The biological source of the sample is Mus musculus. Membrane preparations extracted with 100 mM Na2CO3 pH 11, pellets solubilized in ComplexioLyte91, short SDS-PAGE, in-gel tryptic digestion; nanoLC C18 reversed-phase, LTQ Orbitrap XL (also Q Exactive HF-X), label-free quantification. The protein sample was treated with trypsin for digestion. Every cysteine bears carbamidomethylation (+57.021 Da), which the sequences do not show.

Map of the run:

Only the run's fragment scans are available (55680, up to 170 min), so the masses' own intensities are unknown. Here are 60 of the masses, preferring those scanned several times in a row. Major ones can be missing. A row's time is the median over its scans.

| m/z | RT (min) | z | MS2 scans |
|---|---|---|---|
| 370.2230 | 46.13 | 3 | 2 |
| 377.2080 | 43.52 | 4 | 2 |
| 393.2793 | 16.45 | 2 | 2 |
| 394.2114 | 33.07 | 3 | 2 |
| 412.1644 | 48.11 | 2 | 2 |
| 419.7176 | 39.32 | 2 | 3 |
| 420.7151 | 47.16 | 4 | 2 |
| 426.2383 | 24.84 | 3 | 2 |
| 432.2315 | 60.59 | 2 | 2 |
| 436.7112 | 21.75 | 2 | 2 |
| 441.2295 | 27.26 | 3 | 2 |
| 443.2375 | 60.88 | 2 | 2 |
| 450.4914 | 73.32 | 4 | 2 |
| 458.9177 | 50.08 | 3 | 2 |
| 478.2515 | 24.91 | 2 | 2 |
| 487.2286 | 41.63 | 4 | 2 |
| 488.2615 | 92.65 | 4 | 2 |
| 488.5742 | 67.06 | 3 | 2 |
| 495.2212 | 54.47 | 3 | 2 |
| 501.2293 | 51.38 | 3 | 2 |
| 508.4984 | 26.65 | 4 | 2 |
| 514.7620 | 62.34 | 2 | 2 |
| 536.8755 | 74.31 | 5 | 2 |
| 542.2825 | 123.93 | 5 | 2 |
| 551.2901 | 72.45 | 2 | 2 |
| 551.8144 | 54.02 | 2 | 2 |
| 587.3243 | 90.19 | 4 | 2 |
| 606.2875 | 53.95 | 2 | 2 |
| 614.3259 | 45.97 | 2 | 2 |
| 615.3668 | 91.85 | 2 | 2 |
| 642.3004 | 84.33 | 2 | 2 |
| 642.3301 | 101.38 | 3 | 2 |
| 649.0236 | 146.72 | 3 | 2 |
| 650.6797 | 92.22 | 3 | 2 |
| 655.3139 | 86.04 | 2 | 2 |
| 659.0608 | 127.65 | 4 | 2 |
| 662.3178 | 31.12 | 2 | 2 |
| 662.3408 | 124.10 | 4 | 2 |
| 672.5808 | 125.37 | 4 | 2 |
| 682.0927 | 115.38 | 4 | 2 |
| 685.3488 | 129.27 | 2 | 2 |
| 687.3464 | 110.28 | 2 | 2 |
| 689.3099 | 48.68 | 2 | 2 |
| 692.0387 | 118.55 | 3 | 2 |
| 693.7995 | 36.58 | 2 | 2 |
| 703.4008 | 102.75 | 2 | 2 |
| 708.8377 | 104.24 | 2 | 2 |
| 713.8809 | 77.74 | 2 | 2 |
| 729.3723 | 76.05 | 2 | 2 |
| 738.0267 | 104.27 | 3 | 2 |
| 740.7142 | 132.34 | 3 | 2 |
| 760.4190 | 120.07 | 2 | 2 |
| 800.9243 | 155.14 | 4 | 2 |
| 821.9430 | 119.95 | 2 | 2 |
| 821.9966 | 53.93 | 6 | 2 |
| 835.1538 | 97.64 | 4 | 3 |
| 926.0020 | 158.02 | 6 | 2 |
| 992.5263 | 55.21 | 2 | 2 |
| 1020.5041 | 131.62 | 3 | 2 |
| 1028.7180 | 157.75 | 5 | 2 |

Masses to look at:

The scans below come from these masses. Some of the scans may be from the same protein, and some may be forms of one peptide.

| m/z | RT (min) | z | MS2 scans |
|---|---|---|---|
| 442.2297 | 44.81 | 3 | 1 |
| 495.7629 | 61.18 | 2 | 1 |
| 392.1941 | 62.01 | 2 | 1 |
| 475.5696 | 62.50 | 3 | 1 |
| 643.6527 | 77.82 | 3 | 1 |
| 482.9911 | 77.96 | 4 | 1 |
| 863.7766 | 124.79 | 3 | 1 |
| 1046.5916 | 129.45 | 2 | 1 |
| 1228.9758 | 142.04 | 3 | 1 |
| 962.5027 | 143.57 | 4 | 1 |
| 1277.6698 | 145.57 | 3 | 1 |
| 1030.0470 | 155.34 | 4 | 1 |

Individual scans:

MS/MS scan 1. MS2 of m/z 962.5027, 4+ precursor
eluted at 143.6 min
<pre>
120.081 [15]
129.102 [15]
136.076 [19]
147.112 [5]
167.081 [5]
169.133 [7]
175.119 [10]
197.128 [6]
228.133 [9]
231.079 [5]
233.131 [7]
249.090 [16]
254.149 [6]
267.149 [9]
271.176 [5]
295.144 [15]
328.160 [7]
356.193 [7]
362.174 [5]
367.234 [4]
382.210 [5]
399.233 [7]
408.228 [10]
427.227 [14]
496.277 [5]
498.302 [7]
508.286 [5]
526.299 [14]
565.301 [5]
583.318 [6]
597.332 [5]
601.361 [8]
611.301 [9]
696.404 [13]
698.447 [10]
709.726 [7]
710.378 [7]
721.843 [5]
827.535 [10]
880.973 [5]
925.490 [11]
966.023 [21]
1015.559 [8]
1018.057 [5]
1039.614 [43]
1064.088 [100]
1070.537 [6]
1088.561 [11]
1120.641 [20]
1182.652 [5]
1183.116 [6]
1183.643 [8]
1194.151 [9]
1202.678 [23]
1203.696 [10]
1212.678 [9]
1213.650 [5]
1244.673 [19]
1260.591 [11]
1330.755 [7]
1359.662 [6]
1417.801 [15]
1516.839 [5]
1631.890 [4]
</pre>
Marked peaks: 175.12 y(1) +R, 601.36 y(5), 827.54 y(7) +LI, 1039.61 y(9) +PD, 1202.68 y(10) +Y, 1330.76 y(11) +K, 1417.80 y(12) +S, 1631.89 y(14) +DV, 880.97 y(15)(2+) +E, 966.02 y(17)(2+) +GL, 1015.56 y(18)(2+) +V, 1064.09 y(19)(2+) +P, 709.73 y(19)(3+), 1120.64 y(20)(2+) +L, 1194.15 y(21)(2+) +M(ox), 1244.67 y(22)(2+) +T, 228.13 b(3) +VAG, 356.19 b(5) +AG, 427.23 b(6) +A, 526.30 b(7) +V, 583.32 b(8) +G, 696.40 b(9) +L, 1260.59 b(15), 1359.66 b(16) +V, 271.18 y(2)-17, 1212.68 y(22)-64(2+), 508.29 b(7)-18, 565.30 b(8)-18, 1070.54 b(13)-18, 399.23 a(6), 498.30 a(7), 169.13 int(PV-28), 197.13 int(PV), 231.08 int(TM(ox)-18), 249.09 int(TM(ox)), 254.15 int(PVG), 362.17 int(TM(ox)L), 367.23 int(LPVG), 496.28 int(PVGLE), 611.30 int(PVGLED), 136.08 Imm-Y
Proposed sequence: VAGAGAVGLGGDYDGVTM(ox)LPVGLEDVSKYPDLIAELLR
Probability: 99%
Could also be: none in contention
From: Dipeptidase 1 (Dpep1, P31428)

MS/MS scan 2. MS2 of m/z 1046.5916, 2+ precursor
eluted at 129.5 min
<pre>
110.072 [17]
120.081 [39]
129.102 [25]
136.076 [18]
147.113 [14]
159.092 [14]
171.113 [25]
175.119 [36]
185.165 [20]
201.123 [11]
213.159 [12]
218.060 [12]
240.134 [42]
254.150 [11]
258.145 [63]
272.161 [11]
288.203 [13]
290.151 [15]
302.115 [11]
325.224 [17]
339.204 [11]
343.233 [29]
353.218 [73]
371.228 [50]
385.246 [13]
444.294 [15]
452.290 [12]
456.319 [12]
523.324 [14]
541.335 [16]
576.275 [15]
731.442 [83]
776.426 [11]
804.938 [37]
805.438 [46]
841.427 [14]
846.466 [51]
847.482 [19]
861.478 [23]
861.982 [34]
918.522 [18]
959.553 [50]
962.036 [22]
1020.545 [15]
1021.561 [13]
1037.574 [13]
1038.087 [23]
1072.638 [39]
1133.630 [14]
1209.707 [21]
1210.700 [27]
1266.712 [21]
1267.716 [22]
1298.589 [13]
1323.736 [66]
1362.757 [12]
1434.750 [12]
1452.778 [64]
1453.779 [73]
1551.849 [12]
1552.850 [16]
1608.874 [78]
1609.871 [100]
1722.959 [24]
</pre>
Marked peaks: 175.12 y(1) +R, 288.20 y(2) +L, 444.29 y(4) +GV, 731.44 y(7) +SSL, 846.47 y(8) +D, 959.55 y(9) +I, 1072.64 y(10) +L, 1209.71 y(11) +H, 1266.71 y(12) +G, 1323.74 y(13) +G, 1452.78 y(14) +E, 1551.85 y(15) +V, 776.43 y(15)(2+), 1608.87 y(16) +G, 804.94 y(16)(2+), 861.48 y(17)(2+) +I, 171.11 b(2) +VA, 258.15 b(3) +S, 371.23 b(4) +L, 541.34 b(6) +IG, 1020.55 b(11), 1133.63 b(12) +L, 240.13 b(3)-18, 353.22 b(4)-18, 523.32 b(6)-18, 343.23 a(4), 1038.09 p-17(2+), 185.17 int(VL-28), 201.12 int(SL), 213.16 int(VL), 254.15 int(ASL-18), 272.16 int(ASL), 385.25 int(ASLI), 110.07 Imm-H, 805.44 y(16)(2+)+i, 861.98 y(17)(2+)+i, 1267.72 y(12)+i, 1453.78 y(14)+i, 1552.85 y(15)+i, 1609.87 y(16)+i
Proposed sequence: VASLIGVEGGHLIDSSLGVLR
Probability: 99%
Could also be: none in contention
From: Dipeptidase 1 (Dpep1, P31428)

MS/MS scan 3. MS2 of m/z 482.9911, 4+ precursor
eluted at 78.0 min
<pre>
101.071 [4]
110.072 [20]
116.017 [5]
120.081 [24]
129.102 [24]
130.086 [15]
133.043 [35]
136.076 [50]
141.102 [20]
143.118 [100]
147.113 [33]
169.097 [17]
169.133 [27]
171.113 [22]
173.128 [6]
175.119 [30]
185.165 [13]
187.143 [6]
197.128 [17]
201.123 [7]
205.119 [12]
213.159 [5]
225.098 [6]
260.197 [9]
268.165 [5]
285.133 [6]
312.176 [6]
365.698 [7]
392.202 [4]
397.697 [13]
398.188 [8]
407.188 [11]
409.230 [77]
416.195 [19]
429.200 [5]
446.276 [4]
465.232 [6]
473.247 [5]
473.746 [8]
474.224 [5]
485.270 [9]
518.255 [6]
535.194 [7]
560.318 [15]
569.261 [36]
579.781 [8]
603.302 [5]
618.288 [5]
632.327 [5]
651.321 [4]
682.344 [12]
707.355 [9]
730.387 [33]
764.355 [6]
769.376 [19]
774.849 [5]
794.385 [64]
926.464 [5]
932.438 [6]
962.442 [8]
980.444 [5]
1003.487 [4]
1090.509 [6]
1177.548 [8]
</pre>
Marked peaks: 175.12 y(1) +R, 312.18 y(2) +H, 409.23 y(3) +P, 205.12 y(3)(2+), 569.26 y(4) +C, 285.13 y(4)(2+), 682.34 y(5) +L, 769.38 y(6) +S, 932.44 y(7) +Y, 1003.49 y(8) +A, 1090.51 y(9) +S, 1177.55 y(10) +S, 774.85 y(13)(2+) +FSH, 465.23 y(16)(4+) +PVI, 169.10 b(2) +AP, 268.17 b(3) +V, 926.46 b(9), 392.20 y(3)-17, 141.10 a(2), 110.07 Imm-H, 120.08 Imm-F, 133.04 Imm-C(cam), 136.08 Imm-Y
Proposed sequence: APVIFSHSSAYSLCPHR
Probability: 99%
Could also be: none in contention
From: Dipeptidase 1 (Dpep1, P31428)
Another precursor seems to contribute: GLSM(ox)NWLK (2+, m/z 482.75): 147.11 y(1), 171.11 b(2), 260.20 y(2), 446.28 y(3), 560.32 y(4), 707.36 y(5), 794.39 y(6)

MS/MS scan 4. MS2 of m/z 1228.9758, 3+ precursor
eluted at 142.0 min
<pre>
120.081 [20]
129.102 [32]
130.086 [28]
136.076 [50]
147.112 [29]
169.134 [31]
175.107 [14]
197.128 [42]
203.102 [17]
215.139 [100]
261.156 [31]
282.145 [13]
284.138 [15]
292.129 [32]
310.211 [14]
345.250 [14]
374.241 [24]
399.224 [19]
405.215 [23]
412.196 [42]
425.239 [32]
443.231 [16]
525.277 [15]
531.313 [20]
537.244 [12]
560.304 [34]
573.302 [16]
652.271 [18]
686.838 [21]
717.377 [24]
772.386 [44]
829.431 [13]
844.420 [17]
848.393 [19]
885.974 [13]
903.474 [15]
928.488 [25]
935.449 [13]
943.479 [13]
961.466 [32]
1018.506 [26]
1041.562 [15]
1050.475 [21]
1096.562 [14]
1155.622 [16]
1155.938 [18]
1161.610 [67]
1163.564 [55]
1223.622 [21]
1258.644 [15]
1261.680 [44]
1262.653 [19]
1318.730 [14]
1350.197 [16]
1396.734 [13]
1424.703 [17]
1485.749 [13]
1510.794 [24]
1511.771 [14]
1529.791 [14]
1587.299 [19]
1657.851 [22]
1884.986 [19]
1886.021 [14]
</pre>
Marked peaks: 147.11 y(1) +K, 261.16 y(2) +N, 374.24 y(3) +L, 560.30 y(5) +AD, 772.39 y(7) +PD, 928.49 y(8) +R, 1041.56 y(9) +L, 1396.73 y(12) +NQL, 1510.79 y(13) +N, 1657.85 y(14) +F, 829.43 y(14)(2+), 885.97 y(15)(2+) +L, 1884.99 y(16) +N, 1261.68 y(21)(2+), 1529.79 y(26)(2+), 1587.30 y(27)(2+) +D, 1161.61 y(30)(3+) +PVI, 203.10 b(2) +TT, 399.22 b(4) +PV, 935.45 b(9), 1050.48 b(10) +D, 1163.56 b(11) +L, 844.42 b(15)(2+), 129.10 y(1)-18, 130.09 y(1)-17, 282.15 b(3)-18, 175.11 a(2), 310.21 int(PVI), 412.20 int(PWQ), 425.24 int(PVID), 525.28 int(LPWQ), 120.08 Imm-F
Proposed sequence: TTPVIDGHNDLPWQLLNLFNNQLLRPDADLNK
Probability: 99%
Could also be: none in contention
From: Dipeptidase 1 (Dpep1, P31428)

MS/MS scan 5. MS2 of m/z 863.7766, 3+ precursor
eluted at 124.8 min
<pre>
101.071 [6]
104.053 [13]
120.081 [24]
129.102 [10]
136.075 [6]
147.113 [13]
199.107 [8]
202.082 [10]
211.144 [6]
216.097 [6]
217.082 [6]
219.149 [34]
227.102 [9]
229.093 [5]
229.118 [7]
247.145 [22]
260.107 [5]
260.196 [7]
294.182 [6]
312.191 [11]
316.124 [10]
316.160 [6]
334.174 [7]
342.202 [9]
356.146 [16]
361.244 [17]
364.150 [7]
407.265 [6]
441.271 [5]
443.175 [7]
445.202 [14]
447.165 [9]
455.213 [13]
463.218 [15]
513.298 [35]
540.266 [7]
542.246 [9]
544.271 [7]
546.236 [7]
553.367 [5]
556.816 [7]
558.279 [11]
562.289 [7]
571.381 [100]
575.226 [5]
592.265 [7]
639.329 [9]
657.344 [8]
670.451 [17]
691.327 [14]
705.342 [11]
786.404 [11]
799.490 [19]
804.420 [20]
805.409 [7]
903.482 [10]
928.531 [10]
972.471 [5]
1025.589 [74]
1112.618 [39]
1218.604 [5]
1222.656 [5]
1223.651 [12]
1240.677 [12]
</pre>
Marked peaks: 147.11 y(1) +K, 260.20 y(2) +L, 361.24 y(3) +T, 571.38 y(5) +PI, 670.45 y(6) +V, 799.49 y(7) +E, 928.53 y(8) +E, 1025.59 y(9) +P, 513.30 y(9)(2+), 1112.62 y(10) +S, 556.82 y(10)(2+), 1240.68 y(11) +Q, 247.15 b(2) +VF, 334.17 b(3) +S, 463.22 b(4) +E, 562.29 b(5) +V, 691.33 b(6) +E, 804.42 b(7) +L, 903.48 b(8) +V, 1218.60 b(11) +SNN, 129.10 y(1)-18, 553.37 y(5)-18, 1222.66 y(11)-18, 1223.65 y(11)-17, 316.16 b(3)-18, 445.20 b(4)-18, 544.27 b(5)-18, 786.40 b(7)-18, 219.15 a(2), 199.11 int(PE-28), 202.08 int(SN), 211.14 int(PI), 216.10 int(QS), 217.08 int(SE), 227.10 int(PE), 229.09 int(NN), 229.12 int(EV), 260.11 int(MQ), 294.18 int(PIT-18), 312.19 int(PIT), 316.12 int(SNN), 342.20 int(VEL), 356.15 int(PEE), 364.15 int(FSE), 441.27 int(VELV), 443.18 int(SPEE), 447.17 int(SNNM), 455.21 int(PEEV), 101.07 Imm-Q, 104.05 Imm-M, 120.08 Imm-F
Proposed sequence: VFSEVELVSNNMQSPEEVPITLK
Probability: 99%
Could also be: none in contention
From: Dipeptidase 1 (Dpep1, P31428)

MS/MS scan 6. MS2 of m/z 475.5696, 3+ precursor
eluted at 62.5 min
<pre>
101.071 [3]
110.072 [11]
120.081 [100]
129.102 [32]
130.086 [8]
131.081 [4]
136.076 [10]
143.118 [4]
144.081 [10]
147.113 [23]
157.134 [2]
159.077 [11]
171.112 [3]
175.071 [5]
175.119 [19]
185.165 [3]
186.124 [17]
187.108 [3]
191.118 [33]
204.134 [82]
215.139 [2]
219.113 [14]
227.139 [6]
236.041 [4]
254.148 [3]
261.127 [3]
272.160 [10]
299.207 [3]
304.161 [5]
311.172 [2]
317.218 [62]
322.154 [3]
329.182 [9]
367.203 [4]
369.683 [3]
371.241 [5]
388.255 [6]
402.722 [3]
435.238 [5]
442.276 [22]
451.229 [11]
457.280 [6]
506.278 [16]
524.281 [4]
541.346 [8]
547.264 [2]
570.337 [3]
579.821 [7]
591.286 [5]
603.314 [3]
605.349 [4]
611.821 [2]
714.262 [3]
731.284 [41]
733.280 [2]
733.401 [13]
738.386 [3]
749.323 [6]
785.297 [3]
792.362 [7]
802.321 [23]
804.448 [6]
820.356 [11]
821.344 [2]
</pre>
Marked peaks: 175.12 y(1) +R, 322.15 y(2) +M(ox), 435.24 y(3) +I, 506.28 y(4) +A, 605.35 y(5) +V, 804.45 y(7) +QA, 402.72 y(7)(2+), 611.82 y(10)(2+) +FRD, 749.32 b(6), 820.36 b(7) +A, 371.24 y(3)-64, 442.28 y(4)-64, 541.35 y(5)-64, 451.23 y(8)-18(2+), 579.82 y(10)-64(2+), 603.31 y(10)-17(2+), 175.07 a(2), 792.36 a(7), 547.26 int(FRDQ), 101.07 Imm-Q, 120.08 Imm-F
Proposed sequence: DSFRDQAVAIM(ox)R
Probability: 90%
Could also be: none in contention
From: Dipeptidase 1 (Dpep1, P31428)

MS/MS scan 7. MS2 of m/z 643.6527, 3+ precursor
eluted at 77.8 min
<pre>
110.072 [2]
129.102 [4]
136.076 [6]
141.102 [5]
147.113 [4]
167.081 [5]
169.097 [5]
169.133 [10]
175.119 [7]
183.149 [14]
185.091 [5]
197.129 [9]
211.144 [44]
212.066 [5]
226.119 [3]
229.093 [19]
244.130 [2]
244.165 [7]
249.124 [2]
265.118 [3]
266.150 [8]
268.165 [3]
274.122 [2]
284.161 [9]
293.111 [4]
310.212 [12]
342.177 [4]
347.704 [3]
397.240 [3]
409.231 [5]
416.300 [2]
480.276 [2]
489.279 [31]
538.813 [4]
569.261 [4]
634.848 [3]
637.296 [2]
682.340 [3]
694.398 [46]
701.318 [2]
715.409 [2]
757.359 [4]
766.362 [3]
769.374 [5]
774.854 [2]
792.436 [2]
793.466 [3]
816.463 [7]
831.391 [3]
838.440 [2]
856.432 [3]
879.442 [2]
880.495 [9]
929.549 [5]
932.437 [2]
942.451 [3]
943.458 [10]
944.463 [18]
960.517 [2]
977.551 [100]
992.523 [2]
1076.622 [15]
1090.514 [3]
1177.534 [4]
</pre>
The same neutral mass as scan 3, at another charge and at about the same time. Recurring here: scan 3's y(3), y(4), y(5), y(6), y(7), y(9), y(10) and y(13)(2+).
Marked peaks: 175.12 y(1) +R, 409.23 y(3) +PH, 569.26 y(4) +C, 682.34 y(5) +L, 769.37 y(6) +S, 932.44 y(7) +Y, 1090.51 y(9) +SA, 1177.53 y(10) +S, 701.32 y(12)(2+) +SH, 774.85 y(13)(2+) +F, 831.39 y(14)(2+) +I, 169.10 b(2) +AP, 268.17 b(3) +V, 141.10 a(2), 110.07 Imm-H, 136.08 Imm-Y
Proposed sequence: APVIFSHSSAYSLCPHR
Probability: 90%
Could also be: none in contention
From: Dipeptidase 1 (Dpep1, P31428)
Another precursor seems to contribute: LPVPSVPATIHR (2+, m/z 643.88): 211.14 b(2), 310.21 b(3), 694.40 y(6), 793.47 y(7), 880.50 y(8), 977.55 y(9), 1076.62 y(10)

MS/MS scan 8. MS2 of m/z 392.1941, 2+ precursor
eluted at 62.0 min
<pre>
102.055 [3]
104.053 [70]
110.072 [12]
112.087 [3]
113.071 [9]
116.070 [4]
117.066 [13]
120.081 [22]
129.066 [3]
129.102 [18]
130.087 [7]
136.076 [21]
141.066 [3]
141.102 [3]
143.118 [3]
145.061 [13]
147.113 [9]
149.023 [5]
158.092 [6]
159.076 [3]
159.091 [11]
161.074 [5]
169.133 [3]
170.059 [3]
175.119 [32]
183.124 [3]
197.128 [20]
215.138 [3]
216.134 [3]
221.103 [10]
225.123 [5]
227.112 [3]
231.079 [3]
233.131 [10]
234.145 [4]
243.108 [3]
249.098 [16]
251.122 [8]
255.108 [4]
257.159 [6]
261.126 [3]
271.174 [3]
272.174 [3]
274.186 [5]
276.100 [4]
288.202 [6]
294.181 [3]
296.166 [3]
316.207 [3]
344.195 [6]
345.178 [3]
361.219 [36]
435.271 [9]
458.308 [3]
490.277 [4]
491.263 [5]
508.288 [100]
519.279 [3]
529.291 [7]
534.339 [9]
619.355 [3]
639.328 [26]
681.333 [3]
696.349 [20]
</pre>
Marked peaks: 175.12 y(1) +R, 274.19 y(2) +V, 361.22 y(3) +S, 508.29 y(4) +F, 639.33 y(5) +M, 696.35 y(6) +G, 145.06 b(2) +SG, 276.10 b(3) +M, 158.09 y(1)-17, 257.16 y(2)-17, 344.20 y(3)-17, 490.28 y(4)-18, 491.26 y(4)-17, 117.07 a(2), 104.05 Imm-M, 112.09 Imm-R-17, 120.08 Imm-F
Proposed sequence: SGMFSVR
Probability: 99%
Could also be: none in contention
From: Very-long-chain (3R)-3-hydroxyacyl-CoA dehydratase 1 (Hacd1, Q9QY80)

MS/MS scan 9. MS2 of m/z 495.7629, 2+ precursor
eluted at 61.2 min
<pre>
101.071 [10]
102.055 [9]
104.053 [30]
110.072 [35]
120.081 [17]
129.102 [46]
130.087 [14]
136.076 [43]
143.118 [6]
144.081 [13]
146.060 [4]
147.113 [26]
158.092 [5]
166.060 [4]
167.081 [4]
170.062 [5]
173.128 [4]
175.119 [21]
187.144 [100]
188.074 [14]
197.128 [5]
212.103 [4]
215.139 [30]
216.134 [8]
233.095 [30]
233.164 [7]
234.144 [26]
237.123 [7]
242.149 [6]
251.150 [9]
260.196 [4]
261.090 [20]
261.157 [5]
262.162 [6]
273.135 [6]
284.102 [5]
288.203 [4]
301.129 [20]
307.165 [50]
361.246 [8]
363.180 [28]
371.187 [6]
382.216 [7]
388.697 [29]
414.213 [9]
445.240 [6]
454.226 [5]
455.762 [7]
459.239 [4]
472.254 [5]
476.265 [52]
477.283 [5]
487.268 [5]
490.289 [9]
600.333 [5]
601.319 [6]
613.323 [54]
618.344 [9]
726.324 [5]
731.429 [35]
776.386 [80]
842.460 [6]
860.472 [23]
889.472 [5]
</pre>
Marked peaks: 175.12 y(1) +R, 363.18 y(3) +GM, 476.27 y(4) +L, 613.32 y(5) +H, 307.17 y(5)(2+), 776.39 y(6) +Y, 388.70 y(6)(2+), 889.47 y(7) +L, 445.24 y(7)(2+), 215.14 b(2) +TL, 158.09 y(1)-17, 459.24 y(4)-17, 197.13 b(2)-18, 187.14 a(2), 251.15 int(HL), 273.14 int(YH-28), 301.13 int(YH), 414.21 int(LYH), 104.05 Imm-M, 110.07 Imm-H, 136.08 Imm-Y
Proposed sequence: TLYHLGMR
Probability: 99%
Could also be: none in contention
From: Dipeptidase 1 (Dpep1, P31428)

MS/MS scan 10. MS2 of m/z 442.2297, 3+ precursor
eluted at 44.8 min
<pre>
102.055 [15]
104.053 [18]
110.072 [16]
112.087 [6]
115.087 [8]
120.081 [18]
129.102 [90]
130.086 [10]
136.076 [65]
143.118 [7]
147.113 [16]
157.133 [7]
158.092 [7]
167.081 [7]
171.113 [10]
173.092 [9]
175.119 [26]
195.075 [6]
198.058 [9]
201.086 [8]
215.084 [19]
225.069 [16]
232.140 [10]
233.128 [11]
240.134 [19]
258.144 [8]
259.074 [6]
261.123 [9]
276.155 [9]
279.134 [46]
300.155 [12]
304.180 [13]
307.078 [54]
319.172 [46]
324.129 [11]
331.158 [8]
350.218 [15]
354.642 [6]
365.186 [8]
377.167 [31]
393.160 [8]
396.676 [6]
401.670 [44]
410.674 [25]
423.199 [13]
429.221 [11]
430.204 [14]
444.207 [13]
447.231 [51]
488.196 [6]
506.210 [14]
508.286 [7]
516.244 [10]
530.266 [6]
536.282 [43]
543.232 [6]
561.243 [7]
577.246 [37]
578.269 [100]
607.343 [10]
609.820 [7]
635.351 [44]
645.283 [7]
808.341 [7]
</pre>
Marked peaks: 377.17 y(3) +KDD, 506.21 y(4) +E, 577.25 y(5) +A, 350.22 b(3) +VLH, 536.28 b(5) +GE, 635.35 b(6) +V, 488.20 y(4)-18, 508.29 a(5), 102.06 Imm-E, 110.07 Imm-H
Proposed sequence: VLHGEVIAEKDD
Probability: 99%
Could also be: none in contention
From: Very-long-chain (3R)-3-hydroxyacyl-CoA dehydratase 1 (Hacd1, Q9QY80)

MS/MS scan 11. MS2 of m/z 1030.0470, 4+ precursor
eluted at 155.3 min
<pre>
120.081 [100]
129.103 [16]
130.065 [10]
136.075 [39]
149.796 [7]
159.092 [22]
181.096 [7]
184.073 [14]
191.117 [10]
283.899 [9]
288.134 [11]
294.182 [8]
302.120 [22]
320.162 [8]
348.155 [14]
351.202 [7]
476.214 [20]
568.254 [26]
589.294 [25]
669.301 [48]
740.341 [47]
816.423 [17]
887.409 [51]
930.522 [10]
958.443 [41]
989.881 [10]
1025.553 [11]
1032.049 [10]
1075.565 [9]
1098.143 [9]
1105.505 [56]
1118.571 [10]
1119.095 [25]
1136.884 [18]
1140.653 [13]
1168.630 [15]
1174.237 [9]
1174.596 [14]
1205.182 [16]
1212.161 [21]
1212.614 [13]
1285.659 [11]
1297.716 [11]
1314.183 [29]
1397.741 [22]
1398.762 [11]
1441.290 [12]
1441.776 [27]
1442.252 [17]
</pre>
Marked peaks: 294.18 y(2) +FK, 351.20 y(3) +G, 568.25 y(5) +CG, 669.30 y(6) +T, 740.34 y(7) +A, 887.41 y(8) +F, 958.44 y(9) +A, 1105.51 y(10) +F, 348.16 b(3) +(ac)-SAF, 476.21 b(4) +Q, 589.29 b(5) +I, 816.42 b(7) +NL, 1397.74 b(12), 1297.72 b(22)(2+), 129.10 y(1)-18, 1441.29 b(25)-18(2+), 1441.78 b(25)-17(2+), 320.16 a(3), 120.08 Imm-F, 159.09 Imm-W
Proposed sequence: (ac)-SAFQINLNPLKEPLGFIKILEWFASIFAFATCGGFK
Probability: 90%
Could also be: none in contention
From: Synaptophysin-like protein 1 (Sypl1, O09117)

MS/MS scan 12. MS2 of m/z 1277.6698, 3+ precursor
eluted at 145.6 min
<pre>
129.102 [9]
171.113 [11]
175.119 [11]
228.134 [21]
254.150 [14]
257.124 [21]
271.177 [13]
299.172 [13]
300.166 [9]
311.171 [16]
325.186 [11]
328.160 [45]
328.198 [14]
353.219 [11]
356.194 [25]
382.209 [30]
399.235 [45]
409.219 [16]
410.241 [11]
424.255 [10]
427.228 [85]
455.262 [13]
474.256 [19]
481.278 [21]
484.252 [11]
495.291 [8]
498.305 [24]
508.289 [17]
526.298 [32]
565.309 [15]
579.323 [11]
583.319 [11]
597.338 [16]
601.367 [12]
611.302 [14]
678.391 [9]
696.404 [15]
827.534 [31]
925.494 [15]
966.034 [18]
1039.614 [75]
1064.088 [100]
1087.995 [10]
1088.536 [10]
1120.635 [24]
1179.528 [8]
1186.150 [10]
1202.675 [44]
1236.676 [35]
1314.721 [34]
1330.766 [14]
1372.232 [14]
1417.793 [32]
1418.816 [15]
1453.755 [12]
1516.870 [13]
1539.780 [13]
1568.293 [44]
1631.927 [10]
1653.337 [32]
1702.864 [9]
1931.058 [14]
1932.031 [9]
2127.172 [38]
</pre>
Against scan 1, the neutral mass is about 15.99 Da lighter. Recurring here: that scan's y(7), y(9), y(10), y(11), y(12), y(17)(2+), y(19)(2+) and y(20)(2+). Moved by the same mass, divided by the ion's charge: that scan's y(21)(2+) to 1186.15, y(22)(2+) to 1236.68.
Marked peaks: 175.12 y(1) +R, 601.37 y(5), 827.53 y(7) +LI, 1039.61 y(9) +PD, 1202.68 y(10) +Y, 1330.77 y(11) +K, 1417.79 y(12) +S, 1516.87 y(13) +V, 1931.06 y(17), 966.03 y(17)(2+), 2127.17 y(19) +PV, 1064.09 y(19)(2+), 1120.64 y(20)(2+) +L, 1186.15 y(21)(2+) +M, 1236.68 y(22)(2+) +T, 1314.72 y(24)(2+) +GV, 1372.23 y(25)(2+) +D, 1453.76 y(26)(2+) +Y, 1539.78 y(28)(2+) +GD, 1568.29 y(29)(2+) +G, 1653.34 y(31)(2+) +GL, 1702.86 y(32)(2+) +V, 171.11 b(2) +VA, 228.13 b(3) +G, 299.17 b(4) +A, 356.19 b(5) +G, 427.23 b(6) +A, 526.30 b(7) +V, 583.32 b(8) +G, 696.40 b(9) +L, 1088.54 b(13), 271.18 y(2)-17, 409.22 b(6)-18, 508.29 b(7)-18, 565.31 b(8)-18, 678.39 b(9)-18, 328.20 a(5), 399.24 a(6), 498.31 a(7), 254.15 int(PVG), 257.12 int(AGAG), 611.30 int(PVGLED)
Proposed sequence: VAGAGAVGLGGDYDGVTMLPVGLEDVSKYPDLIAELLR
Probability: 99%
Could also be: none in contention
From: Dipeptidase 1 (Dpep1, P31428)

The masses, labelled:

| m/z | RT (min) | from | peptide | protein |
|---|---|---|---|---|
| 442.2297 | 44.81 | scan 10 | VLHGEVIAEKDD | Hacd1 |
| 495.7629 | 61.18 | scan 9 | TLYHLGMR | Dpep1 |
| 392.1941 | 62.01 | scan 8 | SGMFSVR | Hacd1 |
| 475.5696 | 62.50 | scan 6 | DSFRDQAVAIM(ox)R | Dpep1 |
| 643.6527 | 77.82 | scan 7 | APVIFSHSSAYSLCPHR | Dpep1 |
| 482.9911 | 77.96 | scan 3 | APVIFSHSSAYSLCPHR | Dpep1 |
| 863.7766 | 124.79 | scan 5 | VFSEVELVSNNMQSPEEVPITLK | Dpep1 |
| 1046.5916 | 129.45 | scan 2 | VASLIGVEGGHLIDSSLGVLR | Dpep1 |
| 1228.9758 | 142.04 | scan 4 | TTPVIDGHNDLPWQLLNLFNNQLLRPDADLNK | Dpep1 |
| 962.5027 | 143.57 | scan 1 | VAGAGAVGLGGDYDGVTM(ox)LPVGLEDVSKYPDLIAELLR | Dpep1 |
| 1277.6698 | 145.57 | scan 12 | VAGAGAVGLGGDYDGVTMLPVGLEDVSKYPDLIAELLR | Dpep1 |
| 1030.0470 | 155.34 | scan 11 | (ac)-SAFQINLNPLKEPLGFIKILEWFASIFAFATCGGFK | Sypl1 |

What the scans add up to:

- Scans 1, 2, 3, 4, 5, 6, 7, 9 and 12: 7 peptides of Dipeptidase 1 (Dpep1, P31428). These scans cover residues 17-60, 134-162, 229-245, 293-330 and 349-371 of its 410 residues.
- Scans 8 and 10: 2 peptides of Very-long-chain (3R)-3-hydroxyacyl-CoA dehydratase 1 (Hacd1, Q9QY80). These scans cover residues 224-230 and 270-281 of its 281 residues.